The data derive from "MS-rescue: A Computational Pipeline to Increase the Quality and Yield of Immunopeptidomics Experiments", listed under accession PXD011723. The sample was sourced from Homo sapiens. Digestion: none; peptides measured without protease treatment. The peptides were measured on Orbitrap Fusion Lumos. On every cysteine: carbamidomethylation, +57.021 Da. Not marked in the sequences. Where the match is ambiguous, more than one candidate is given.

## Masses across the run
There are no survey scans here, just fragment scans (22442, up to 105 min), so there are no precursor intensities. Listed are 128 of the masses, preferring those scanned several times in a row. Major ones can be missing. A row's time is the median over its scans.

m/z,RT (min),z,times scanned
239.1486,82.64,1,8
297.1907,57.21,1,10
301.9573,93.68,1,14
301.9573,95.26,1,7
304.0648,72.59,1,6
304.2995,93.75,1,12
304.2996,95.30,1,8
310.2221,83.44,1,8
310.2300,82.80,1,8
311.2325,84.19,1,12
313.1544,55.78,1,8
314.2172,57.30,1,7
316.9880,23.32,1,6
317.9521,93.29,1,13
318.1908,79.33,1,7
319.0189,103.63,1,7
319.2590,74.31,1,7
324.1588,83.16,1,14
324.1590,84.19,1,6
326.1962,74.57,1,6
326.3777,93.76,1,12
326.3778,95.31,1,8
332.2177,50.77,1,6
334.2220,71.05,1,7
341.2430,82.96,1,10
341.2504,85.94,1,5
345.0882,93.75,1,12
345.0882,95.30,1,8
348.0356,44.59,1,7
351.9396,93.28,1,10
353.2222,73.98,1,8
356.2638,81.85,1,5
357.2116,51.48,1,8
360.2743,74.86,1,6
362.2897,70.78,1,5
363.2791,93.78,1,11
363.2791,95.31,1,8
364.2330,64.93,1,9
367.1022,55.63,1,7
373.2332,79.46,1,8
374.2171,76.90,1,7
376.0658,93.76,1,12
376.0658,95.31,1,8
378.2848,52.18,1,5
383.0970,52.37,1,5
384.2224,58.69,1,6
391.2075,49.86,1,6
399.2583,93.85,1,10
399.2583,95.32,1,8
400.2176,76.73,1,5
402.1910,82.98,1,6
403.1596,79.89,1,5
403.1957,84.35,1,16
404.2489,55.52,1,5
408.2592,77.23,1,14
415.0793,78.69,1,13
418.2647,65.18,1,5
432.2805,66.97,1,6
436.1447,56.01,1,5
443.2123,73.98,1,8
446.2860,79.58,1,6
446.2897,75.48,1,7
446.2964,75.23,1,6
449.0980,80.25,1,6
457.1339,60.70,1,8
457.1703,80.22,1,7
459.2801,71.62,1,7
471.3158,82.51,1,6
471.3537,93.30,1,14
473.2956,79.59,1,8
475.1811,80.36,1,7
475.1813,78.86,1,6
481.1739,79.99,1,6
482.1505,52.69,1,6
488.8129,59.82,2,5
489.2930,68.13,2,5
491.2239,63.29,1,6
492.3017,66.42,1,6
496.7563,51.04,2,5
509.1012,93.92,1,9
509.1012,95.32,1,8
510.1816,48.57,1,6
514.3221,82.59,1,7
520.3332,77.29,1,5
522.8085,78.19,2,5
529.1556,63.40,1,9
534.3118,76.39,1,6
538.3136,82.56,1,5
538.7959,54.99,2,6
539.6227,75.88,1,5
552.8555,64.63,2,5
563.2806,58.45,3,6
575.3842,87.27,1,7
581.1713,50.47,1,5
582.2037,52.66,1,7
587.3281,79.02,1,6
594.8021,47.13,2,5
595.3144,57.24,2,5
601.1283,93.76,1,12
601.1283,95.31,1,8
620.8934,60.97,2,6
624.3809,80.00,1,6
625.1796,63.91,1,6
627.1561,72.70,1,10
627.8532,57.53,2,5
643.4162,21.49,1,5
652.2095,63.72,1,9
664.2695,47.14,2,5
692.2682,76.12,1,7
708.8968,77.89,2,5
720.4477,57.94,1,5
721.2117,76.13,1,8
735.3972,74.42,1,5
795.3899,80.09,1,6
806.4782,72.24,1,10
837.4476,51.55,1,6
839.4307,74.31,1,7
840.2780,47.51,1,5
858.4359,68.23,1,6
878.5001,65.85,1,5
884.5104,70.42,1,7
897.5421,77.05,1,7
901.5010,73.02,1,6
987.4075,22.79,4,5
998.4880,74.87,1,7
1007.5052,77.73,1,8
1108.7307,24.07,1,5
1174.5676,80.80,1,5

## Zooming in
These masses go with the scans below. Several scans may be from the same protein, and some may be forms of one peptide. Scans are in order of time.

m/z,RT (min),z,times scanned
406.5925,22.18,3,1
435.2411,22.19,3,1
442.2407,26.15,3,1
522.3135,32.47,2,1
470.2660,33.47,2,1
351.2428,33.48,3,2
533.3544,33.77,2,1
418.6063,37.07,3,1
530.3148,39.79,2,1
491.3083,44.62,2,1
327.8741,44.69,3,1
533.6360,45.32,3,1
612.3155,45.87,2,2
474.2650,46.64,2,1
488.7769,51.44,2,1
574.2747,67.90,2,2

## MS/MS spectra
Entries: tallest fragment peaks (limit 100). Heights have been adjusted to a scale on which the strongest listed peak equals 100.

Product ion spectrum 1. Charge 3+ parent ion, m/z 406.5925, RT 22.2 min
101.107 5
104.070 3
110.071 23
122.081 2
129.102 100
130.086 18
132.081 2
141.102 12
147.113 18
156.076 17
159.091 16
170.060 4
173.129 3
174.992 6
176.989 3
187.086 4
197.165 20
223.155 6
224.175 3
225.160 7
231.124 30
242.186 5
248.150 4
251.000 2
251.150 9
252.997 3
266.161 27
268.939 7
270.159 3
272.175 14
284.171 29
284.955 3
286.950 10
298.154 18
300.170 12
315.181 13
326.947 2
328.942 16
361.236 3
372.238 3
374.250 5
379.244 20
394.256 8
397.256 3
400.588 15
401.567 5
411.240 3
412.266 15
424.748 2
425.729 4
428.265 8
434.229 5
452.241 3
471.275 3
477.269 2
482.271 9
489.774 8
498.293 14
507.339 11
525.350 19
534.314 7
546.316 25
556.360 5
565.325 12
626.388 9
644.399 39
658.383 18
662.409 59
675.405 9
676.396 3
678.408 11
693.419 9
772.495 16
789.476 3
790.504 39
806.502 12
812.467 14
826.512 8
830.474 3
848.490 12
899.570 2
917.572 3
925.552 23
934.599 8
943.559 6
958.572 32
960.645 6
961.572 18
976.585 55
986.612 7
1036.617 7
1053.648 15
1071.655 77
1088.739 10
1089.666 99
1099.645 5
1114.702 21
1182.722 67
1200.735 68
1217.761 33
Ion assignments: 147.113: y(1) | 284.171: y(2) | 412.266: y(3) | 525.350: y(4) | 662.409: y(5) | 790.504: y(6) | 976.585: y(7) | 1089.666: y(8) | 242.186: b(2) | 428.265: b(3) | 556.360: b(4) | 693.419: b(5) | 806.502: b(6) | 934.599: b(7) | 1071.655: b(8) | 129.102: y(1)-H2O | 130.086: y(1)-NH3 | 266.161: y(2)-H2O | 394.256: y(3)-H2O | 507.339: y(4)-H2O | 224.175: b(2)-H2O | 225.160: b(2)-NH3 | 411.240: b(3)-NH3 | 675.405: b(5)-H2O | 676.396: b(5)-NH3 | 789.476: b(6)-NH3 | 917.572: b(7)-NH3 | 1053.648: b(8)-H2O | 101.107: a(1) | 400.588: precursor-H2O³⁺ | 1217.761: precursor | 379.244: int(KHI) | 452.241: int(WKH) | 565.325: int(LWKH) | 110.071: H immonium | 159.091: W immonium
Candidate sequences:
  KLWKHIKHK - confident, 99%

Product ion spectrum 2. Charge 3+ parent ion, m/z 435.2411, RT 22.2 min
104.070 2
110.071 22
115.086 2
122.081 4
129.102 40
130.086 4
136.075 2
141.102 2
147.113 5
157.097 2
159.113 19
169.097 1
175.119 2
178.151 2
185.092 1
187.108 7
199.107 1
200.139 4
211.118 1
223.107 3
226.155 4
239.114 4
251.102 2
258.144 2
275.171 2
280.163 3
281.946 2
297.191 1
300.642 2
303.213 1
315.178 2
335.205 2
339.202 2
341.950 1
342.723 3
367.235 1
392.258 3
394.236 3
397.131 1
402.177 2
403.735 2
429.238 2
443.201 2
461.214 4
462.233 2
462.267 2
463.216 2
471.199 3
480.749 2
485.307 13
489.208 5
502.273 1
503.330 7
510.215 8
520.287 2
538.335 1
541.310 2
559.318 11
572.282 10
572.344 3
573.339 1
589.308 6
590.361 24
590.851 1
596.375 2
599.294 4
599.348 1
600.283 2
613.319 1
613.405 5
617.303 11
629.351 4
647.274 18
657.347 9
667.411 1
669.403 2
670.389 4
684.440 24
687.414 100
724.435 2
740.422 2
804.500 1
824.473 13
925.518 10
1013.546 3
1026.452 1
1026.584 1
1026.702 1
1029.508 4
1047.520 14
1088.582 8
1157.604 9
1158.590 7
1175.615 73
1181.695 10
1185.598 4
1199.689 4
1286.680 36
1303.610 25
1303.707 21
Ion assignments: 147.113: y(1) | 303.213: y(2) | 503.330: y(4) | 590.361: y(5) | 687.414: y(6) | 824.473: y(7) | 925.518: y(8) | 1088.582: y(9) | 1175.615: y(10) | 617.303: b(5) | 1157.604: b(10) | 129.102: y(1)-H2O | 130.086: y(1)-NH3 | 200.139: y(3)-NH3²⁺ | 573.339: y(5)-NH3 | 669.403: y(6)-H2O | 670.389: y(6)-NH3 | 335.205: y(6)-H2O²⁺ | 403.735: y(7)-H2O²⁺ | 1158.590: y(10)-NH3 | 199.107: b(2)-NH3 | 462.233: b(4)-H2O | 463.216: b(4)-NH3 | 599.294: b(5)-H2O | 300.642: b(5)-NH3²⁺ | 589.308: a(5) | 429.238: precursor-H2O³⁺ | 1303.707: precursor | 157.097: int(PS-CO) | 185.092: int(PS) | 211.118: int(TH-CO) | 223.107: int(SY-CO) | 239.114: int(TH) | 251.102: int(SY) | 402.177: int(YTH) | 489.208: int(SYTH) | 541.310: int(PSSLR) | 110.071: H immonium | 136.075: Y immonium
Candidate sequences:
  KSYTHPSSLRK - confident, 99%

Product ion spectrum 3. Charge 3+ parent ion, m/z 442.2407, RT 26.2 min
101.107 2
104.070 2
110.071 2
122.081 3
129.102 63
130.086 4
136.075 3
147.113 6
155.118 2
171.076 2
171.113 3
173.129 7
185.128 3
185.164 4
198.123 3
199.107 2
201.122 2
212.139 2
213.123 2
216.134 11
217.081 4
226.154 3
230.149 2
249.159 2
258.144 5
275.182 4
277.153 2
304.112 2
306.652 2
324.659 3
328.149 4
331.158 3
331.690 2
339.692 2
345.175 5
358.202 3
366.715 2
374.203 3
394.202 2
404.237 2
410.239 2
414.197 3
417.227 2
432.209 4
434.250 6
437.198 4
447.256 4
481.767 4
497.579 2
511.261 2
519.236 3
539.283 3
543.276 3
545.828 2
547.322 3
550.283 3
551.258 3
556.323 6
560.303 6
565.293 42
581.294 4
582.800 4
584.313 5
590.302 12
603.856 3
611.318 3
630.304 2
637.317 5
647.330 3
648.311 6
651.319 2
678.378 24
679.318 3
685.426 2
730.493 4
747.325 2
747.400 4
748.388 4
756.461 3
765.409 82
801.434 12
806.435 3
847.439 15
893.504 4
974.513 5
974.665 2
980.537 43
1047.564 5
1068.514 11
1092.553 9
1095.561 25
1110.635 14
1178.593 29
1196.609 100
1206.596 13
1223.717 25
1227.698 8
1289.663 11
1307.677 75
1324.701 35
Ion assignments: 147.113: y(1) | 434.250: y(3) | 565.293: y(4) | 678.378: y(5) | 339.692: y(5)²⁺ | 765.409: y(6) | 893.504: y(7) | 447.256: y(7)²⁺ | 980.537: y(8) | 1095.561: y(9) | 1196.609: y(10) | 230.149: b(2) | 345.175: b(3) | 432.209: b(4) | 560.303: b(5) | 647.330: b(6) | 1047.564: b(9) | 1178.593: b(10) | 129.102: y(1)-H2O | 130.086: y(1)-NH3 | 417.227: y(3)-NH3 | 747.400: y(6)-H2O | 748.388: y(6)-NH3 | 374.203: y(6)-H2O²⁺ | 481.767: y(8)-H2O²⁺ | 539.283: y(9)-H2O²⁺ | 212.139: b(2)-H2O | 213.123: b(2)-NH3 | 328.149: b(3)-NH3 | 414.197: b(4)-H2O | 543.276: b(5)-NH3 | 630.304: b(6)-NH3 | 581.294: b(10)-NH3²⁺ | 101.107: a(1) | 1324.701: precursor | 173.129: int(SI-CO) | 198.123: int(SK-H2O) | 201.122: int(SI) | 216.134: int(SK) | 217.081: int(TD) | 304.112: int(TDS) | 331.158: int(DSK)
Candidate sequences:
  KTDSKSIMRMK - confident, 99%

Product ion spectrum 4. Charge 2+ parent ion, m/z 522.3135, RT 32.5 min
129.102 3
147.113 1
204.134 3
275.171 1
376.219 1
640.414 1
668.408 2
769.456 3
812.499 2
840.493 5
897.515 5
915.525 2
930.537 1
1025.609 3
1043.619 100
Ion assignments: 147.113: y(1) | 204.134: y(2) | 275.171: y(3) | 376.219: y(4) | 930.537: y(9) | 668.408: b(6) | 769.456: b(7) | 840.493: b(8) | 897.515: b(9) | 129.102: y(1)-H2O | 640.414: a(6) | 812.499: a(8) | 1043.619: precursor
Candidate sequences:
  ILRDGITAGK - confident, 99%

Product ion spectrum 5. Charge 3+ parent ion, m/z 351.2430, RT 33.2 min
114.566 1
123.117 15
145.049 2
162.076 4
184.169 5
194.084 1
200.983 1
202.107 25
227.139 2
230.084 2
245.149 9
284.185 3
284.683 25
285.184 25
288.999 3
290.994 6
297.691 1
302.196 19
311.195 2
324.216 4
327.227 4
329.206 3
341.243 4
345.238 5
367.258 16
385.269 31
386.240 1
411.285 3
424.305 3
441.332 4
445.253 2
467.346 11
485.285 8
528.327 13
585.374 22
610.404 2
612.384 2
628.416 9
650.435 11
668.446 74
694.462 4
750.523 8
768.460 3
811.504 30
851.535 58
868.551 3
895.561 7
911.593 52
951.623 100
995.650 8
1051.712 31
Ion assignments: none
Candidate sequences: no peptide assigned

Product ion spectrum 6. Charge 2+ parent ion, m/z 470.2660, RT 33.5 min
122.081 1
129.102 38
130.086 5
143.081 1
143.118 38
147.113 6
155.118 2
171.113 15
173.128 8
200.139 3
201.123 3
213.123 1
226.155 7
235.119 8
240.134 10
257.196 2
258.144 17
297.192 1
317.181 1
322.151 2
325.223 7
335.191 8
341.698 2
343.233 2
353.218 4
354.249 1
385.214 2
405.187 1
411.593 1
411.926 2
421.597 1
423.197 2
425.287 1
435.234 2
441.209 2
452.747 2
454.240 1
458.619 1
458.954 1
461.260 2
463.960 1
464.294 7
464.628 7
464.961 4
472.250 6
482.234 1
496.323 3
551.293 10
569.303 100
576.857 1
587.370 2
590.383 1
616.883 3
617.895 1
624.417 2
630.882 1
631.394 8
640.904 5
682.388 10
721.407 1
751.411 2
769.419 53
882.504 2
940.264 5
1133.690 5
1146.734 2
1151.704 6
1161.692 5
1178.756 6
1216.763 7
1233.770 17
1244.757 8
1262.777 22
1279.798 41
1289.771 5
Ion assignments: 147.113: y(1) | 335.191: y(3) | 472.250: y(4) | 569.303: y(5) | 682.388: y(6) | 341.698: y(6)²⁺ | 769.419: y(7) | 385.214: y(7)²⁺ | 882.504: y(8) | 171.113: b(2) | 258.144: b(3) | 129.102: y(1)-H2O | 130.086: y(1)-NH3 | 317.181: y(3)-H2O | 454.240: y(4)-H2O | 551.293: y(5)-H2O | 751.411: y(7)-H2O | 240.134: b(3)-H2O | 353.218: b(4)-H2O | 143.118: a(2) | 461.260: precursor-H2O²⁺ | 173.128: int(LS-CO) | 201.123: int(LS) | 235.119: int(PH) | 322.151: int(PHS) | 423.197: int(PHST) | 435.234: int(SIPH)
Candidate sequences:
  GLSIPHSTK - confident, 99%

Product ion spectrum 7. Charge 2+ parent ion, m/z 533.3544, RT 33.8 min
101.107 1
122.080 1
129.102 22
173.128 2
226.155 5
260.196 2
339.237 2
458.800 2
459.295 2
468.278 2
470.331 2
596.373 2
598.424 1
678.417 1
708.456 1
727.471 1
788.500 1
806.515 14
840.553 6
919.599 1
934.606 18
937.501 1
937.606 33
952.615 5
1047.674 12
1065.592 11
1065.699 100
Ion assignments: 260.196: y(2) | 470.331: y(4) | 598.424: y(5) | 727.471: y(6) | 840.553: y(7) | 937.606: y(8) | 226.155: b(2) | 339.237: b(3) | 468.278: b(4) | 596.373: b(5) | 806.515: b(7) | 934.606: b(8) | 919.599: y(8)-H2O | 788.500: b(7)-H2O | 458.800: b(8)-H2O²⁺ | 459.295: b(8)-NH3²⁺ | 101.107: a(1) | 1065.699: precursor | 678.417: int(PLEKPL)
Candidate sequences:
  KPLEKPLKL - confident, 99%

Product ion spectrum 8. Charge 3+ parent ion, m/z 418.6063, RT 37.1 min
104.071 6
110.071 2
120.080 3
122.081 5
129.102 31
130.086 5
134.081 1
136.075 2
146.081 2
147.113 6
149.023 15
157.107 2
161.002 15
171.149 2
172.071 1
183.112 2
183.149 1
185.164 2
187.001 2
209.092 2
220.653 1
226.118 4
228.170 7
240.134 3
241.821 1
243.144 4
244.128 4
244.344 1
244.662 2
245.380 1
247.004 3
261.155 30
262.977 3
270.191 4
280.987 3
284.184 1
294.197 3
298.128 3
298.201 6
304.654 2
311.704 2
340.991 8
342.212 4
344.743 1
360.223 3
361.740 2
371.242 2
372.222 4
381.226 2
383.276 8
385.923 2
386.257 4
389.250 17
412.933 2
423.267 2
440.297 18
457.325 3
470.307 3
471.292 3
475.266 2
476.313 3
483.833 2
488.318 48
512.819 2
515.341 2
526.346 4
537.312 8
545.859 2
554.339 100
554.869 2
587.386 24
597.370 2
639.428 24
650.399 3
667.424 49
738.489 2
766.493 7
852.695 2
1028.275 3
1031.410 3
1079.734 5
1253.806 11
Ion assignments: 147.113: y(1) | 261.155: y(2) | 389.250: y(3) | 488.318: y(4) | 244.662: y(4)²⁺ | 587.386: y(5) | 294.197: y(5)²⁺ | 270.191: b(2) | 383.276: b(3) | 440.297: b(4) | 220.653: b(4)²⁺ | 554.339: b(5) | 667.424: b(6) | 766.493: b(7) | 129.102: y(1)-H2O | 130.086: y(1)-NH3 | 243.144: y(2)-H2O | 244.128: y(2)-NH3 | 371.242: y(3)-H2O | 372.222: y(3)-NH3 | 470.307: y(4)-H2O | 471.292: y(4)-NH3 | 423.267: b(4)-NH3 | 537.312: b(5)-NH3 | 650.399: b(6)-NH3 | 526.346: a(5) | 639.428: a(6) | 412.933: precursor-NH3³⁺ | 1253.806: precursor | 172.071: int(GN) | 228.170: int(VK) | 342.212: int(VKN)
Candidate sequences:
  RLLGNLVVKNK - confident, 99%

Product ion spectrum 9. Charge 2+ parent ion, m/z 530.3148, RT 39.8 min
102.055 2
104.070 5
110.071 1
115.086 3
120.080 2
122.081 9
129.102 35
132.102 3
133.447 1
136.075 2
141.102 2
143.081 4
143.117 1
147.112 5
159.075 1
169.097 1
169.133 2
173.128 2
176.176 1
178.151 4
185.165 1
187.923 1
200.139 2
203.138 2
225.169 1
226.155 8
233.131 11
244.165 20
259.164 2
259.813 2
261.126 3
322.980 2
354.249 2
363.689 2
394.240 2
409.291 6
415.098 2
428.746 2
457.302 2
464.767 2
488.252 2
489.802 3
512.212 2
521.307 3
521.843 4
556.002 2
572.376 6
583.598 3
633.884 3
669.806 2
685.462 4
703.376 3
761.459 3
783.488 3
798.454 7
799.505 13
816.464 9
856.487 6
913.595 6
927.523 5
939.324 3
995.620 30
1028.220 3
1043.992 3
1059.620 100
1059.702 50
Ion assignments: 147.112: y(1) | 244.165: y(2) | 572.376: y(5) | 685.462: y(6) | 799.505: y(7) | 261.126: b(2) | 488.252: b(4) | 703.376: b(6) | 816.464: b(7) | 129.102: y(1)-H2O | 226.155: y(2)-H2O | 798.454: b(7)-H2O | 233.131: a(2) | 521.307: precursor-H2O²⁺ | 1059.620: precursor
Candidate sequences:
  M[+15.9949]INIKSIPK - confident, 99%

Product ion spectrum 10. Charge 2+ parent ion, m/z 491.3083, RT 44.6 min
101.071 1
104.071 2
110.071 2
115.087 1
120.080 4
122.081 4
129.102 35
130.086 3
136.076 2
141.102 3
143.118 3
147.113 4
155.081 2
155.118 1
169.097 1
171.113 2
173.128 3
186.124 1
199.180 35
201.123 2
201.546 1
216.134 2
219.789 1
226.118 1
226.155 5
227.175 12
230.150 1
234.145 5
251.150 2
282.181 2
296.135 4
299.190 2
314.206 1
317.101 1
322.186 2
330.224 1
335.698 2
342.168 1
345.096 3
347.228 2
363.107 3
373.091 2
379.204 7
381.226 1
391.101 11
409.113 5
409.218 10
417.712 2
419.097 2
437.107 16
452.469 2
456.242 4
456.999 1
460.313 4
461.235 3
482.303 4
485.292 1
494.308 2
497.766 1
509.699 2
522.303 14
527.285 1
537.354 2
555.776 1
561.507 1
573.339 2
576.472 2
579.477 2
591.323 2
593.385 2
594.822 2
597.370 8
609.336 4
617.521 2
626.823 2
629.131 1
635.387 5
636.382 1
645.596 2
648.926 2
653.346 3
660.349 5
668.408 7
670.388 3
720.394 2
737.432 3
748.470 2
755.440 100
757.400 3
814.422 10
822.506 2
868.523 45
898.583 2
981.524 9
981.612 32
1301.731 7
Ion assignments: 147.113: y(1) | 234.145: y(2) | 347.228: y(3) | 460.313: y(4) | 597.370: y(5) | 299.190: y(5)²⁺ | 668.408: y(6) | 755.440: y(7) | 868.523: y(8) | 227.175: b(2) | 314.206: b(3) | 522.303: b(5) | 635.387: b(6) | 748.470: b(7) | 129.102: y(1)-H2O | 130.086: y(1)-NH3 | 216.134: y(2)-H2O | 737.432: y(7)-H2O | 199.180: a(2) | 494.308: a(5) | 482.303: precursor-H2O²⁺ | 981.612: precursor | 173.128: int(LS-CO) | 201.123: int(LS) | 251.150: int(HL) | 296.135: int(SAH) | 322.186: int(AHL) | 409.218: int(LSAH) | 110.071: H immonium
Candidate sequences:
  LLSAHLLSK - confident, 99%

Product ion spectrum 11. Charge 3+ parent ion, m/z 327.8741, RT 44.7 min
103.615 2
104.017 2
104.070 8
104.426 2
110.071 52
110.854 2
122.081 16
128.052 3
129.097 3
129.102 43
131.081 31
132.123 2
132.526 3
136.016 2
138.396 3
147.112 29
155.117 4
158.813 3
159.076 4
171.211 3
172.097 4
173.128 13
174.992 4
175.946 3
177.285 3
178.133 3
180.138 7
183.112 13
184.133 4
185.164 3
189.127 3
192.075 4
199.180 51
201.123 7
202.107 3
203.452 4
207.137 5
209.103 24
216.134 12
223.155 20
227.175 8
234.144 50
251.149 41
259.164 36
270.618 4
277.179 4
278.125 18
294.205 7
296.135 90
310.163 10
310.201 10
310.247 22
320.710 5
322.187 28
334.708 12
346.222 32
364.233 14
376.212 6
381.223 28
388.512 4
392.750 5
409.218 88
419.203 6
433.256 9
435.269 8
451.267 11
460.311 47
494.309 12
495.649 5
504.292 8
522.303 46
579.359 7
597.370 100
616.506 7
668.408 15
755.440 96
The same neutral mass as scan 10, in a different charge state and at about the same time. The peaks in common include scan 10's b(2), b(5), y(1), y(2), y(4), y(5), y(6) and y(7).
Ion assignments: 147.112: y(1) | 234.144: y(2) | 460.311: y(4) | 597.370: y(5) | 668.408: y(6) | 334.708: y(6)²⁺ | 755.440: y(7) | 227.175: b(2) | 522.303: b(5) | 129.102: y(1)-H2O | 216.134: y(2)-H2O | 579.359: y(5)-H2O | 504.292: b(5)-H2O | 199.180: a(2) | 494.309: a(5) | 131.081: int(SA-CO) | 159.076: int(SA) | 173.128: int(LS-CO) | 183.112: int(LS-H2O) | 201.123: int(LS) | 209.103: int(AH) | 223.155: int(HL-CO) | 251.149: int(HL) | 278.125: int(SAH-H2O) | 296.135: int(SAH) | 322.187: int(AHL) | 364.233: int(HLL) | 409.218: int(LSAH) | 435.269: int(AHLL) | 451.267: int(HLLS) | 110.071: H immonium
Candidate sequences:
  LLSAHLLSK - confident, 99%

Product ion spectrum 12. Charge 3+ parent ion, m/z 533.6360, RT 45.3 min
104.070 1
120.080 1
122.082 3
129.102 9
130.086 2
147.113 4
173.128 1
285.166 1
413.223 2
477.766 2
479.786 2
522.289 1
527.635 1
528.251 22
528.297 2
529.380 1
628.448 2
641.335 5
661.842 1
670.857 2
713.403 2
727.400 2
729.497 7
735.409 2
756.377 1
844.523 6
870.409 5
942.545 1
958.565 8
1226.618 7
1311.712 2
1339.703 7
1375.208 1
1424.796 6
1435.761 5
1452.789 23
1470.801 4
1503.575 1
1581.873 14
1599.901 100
Ion assignments: 147.113: y(1) | 529.380: y(4) | 628.448: y(5) | 729.497: y(6) | 844.523: y(7) | 958.565: y(8) | 479.786: y(8)²⁺ | 285.166: b(2) | 413.223: b(3) | 528.251: b(4) | 641.335: b(5) | 870.409: b(7) | 1226.618: b(10) | 1339.703: b(11) | 1452.789: b(12) | 129.102: y(1)-H2O | 130.086: y(1)-NH3 | 661.842: b(11)-NH3²⁺ | 1435.761: b(12)-NH3 | 1311.712: a(11) | 1424.796: a(12) | 527.635: precursor-H2O³⁺
Candidate sequences:
  RQQDINDTVRLLK - confident, 99%

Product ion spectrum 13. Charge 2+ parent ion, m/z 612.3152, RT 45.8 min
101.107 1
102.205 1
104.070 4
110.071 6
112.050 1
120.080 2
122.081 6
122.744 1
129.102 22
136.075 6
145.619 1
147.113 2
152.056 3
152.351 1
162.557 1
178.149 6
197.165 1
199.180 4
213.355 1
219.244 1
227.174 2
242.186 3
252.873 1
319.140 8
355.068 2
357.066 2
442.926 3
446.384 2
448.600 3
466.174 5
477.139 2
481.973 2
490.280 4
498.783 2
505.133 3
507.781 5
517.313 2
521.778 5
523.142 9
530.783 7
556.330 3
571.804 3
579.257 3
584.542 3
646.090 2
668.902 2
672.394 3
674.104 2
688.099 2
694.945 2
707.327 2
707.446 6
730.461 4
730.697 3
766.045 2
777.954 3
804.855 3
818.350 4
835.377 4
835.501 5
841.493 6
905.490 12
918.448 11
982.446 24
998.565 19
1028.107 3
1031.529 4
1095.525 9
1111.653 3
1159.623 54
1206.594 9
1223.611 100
Ion assignments: 319.140: y(2) | 466.174: y(3) | 579.257: y(4) | 835.377: y(6) | 982.446: y(7) | 1095.525: y(8) | 242.186: b(2) | 517.313: b(4) | 905.490: b(7) | 521.778: b(8)²⁺ | 818.350: y(6)-NH3 | 918.448: y(7)-CH4SO | 1031.529: y(8)-CH4SO | 841.493: b(7)-CH4SO | 101.107: a(1) | 110.071: H immonium | 120.080: F immonium | 136.075: Y immonium
Candidate sequences:
  KLFQQIM[+15.9949]HY - confident, 99%

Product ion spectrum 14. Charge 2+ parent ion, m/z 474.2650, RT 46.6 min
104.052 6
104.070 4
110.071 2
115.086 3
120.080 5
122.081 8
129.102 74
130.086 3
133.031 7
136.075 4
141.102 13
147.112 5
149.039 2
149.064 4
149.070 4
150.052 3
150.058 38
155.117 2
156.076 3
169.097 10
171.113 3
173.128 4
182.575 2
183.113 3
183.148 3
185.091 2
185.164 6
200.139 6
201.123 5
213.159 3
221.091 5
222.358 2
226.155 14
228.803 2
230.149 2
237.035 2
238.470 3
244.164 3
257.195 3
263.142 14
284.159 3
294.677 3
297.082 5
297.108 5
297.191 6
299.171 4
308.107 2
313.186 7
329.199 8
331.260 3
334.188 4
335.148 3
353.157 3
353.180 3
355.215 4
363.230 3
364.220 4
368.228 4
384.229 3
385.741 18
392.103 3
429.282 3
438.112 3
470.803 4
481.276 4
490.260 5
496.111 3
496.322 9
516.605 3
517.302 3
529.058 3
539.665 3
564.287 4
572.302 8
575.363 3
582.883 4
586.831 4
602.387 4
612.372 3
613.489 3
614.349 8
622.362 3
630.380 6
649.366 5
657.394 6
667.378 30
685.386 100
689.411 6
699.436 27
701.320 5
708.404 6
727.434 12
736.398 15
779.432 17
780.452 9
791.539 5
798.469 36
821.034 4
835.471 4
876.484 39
Ion assignments: 150.058: y(1) | 263.142: y(2) | 779.432: y(7) | 876.484: y(8) | 169.097: b(2) | 572.302: b(6) | 685.386: b(7) | 798.469: b(8) | 667.378: b(7)-H2O | 334.188: b(7)-H2O²⁺ | 141.102: a(2) | 657.394: a(7) | 173.128: int(SL-CO) | 183.113: int(SL-H2O) | 185.091: int(PS) | 201.123: int(SL) | 230.149: int(KT) | 313.186: int(PSK) | 614.349: int(PSKTSL) | 104.052: M immonium
Candidate sequences:
  APSKTSLIM - confident, 99%

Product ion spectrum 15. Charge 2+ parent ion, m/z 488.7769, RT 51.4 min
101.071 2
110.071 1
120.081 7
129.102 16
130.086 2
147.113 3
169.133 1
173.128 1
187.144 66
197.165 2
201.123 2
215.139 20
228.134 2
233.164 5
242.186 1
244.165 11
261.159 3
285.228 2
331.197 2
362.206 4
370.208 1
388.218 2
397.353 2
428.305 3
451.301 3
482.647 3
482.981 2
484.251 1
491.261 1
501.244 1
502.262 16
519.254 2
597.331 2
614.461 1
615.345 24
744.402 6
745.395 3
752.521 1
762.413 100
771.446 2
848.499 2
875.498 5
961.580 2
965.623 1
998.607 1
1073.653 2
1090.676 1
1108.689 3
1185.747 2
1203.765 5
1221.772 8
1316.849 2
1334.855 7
Ion assignments: 147.113: y(1) | 244.165: y(2) | 331.197: y(3) | 388.218: y(4) | 502.262: y(5) | 615.345: y(6) | 762.413: y(7) | 875.498: y(8) | 215.139: b(2) | 362.206: b(3) | 129.102: y(1)-H2O | 130.086: y(1)-NH3 | 370.208: y(4)-H2O | 484.251: y(5)-H2O | 597.331: y(6)-H2O | 744.402: y(7)-H2O | 187.144: a(2) | 228.134: int(LN) | 233.164: int(LF-CO) | 261.159: int(LF) | 120.081: F immonium
Candidate sequences:
  TLFLNGSPK - confident, 99%

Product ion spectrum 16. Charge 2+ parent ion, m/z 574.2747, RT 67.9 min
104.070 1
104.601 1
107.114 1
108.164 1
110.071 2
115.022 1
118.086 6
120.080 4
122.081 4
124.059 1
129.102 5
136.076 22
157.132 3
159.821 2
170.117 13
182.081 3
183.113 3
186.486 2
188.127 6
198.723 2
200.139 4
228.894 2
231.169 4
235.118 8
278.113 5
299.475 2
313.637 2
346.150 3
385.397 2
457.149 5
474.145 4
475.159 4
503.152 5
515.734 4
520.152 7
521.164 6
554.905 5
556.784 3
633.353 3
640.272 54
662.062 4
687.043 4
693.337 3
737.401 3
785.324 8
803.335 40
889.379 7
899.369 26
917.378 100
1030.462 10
Ion assignments: 118.086: y(1) | 231.169: y(2) | 235.118: b(2) | 640.272: b(5) | 803.335: b(6) | 917.378: b(7) | 1030.462: b(8) | 515.734: b(8)²⁺ | 346.150: b(3)-H2O | 785.324: b(6)-H2O | 899.369: b(7)-H2O | 889.379: a(7) | 278.113: int(YN) | 110.071: H immonium | 120.080: F immonium | 136.076: Y immonium
Candidate sequences:
  HPEEFYNLV - confident, 99%

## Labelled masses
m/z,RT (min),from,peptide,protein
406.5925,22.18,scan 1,KLWKHIKHK,UQCR10
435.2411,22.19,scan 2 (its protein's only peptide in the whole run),KSYTHPSSLRK,ZIC5 (or a close relative) (rests on one peptide)
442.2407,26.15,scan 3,KTDSKSIMRMK,AKAP13
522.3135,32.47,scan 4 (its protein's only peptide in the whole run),ILRDGITAGK,BTN3A1 (or a close relative) (rests on one peptide)
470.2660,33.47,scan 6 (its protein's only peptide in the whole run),GLSIPHSTK,RPL5 (rests on one peptide)
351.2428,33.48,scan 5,unassigned,-
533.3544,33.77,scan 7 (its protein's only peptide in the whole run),KPLEKPLKL,BRD9 (rests on one peptide)
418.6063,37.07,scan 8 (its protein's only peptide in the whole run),RLLGNLVVKNK,TELO2 (rests on one peptide)
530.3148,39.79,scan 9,M[+15.9949]INIKSIPK,NDUFAF4
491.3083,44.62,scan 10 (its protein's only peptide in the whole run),LLSAHLLSK,EDEM2 (rests on one peptide)
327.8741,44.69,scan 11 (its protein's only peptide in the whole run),LLSAHLLSK,EDEM2 (rests on one peptide)
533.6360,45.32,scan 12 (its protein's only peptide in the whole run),RQQDINDTVRLLK,MTERF4 (rests on one peptide)
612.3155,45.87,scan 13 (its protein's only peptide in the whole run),KLFQQIM[+15.9949]HY,VPS11 (rests on one peptide)
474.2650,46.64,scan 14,APSKTSLIM,FOXP1
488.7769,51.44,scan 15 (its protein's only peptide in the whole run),TLFLNGSPK,KCTD9 (rests on one peptide)
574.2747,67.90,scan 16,HPEEFYNLV,FDFT1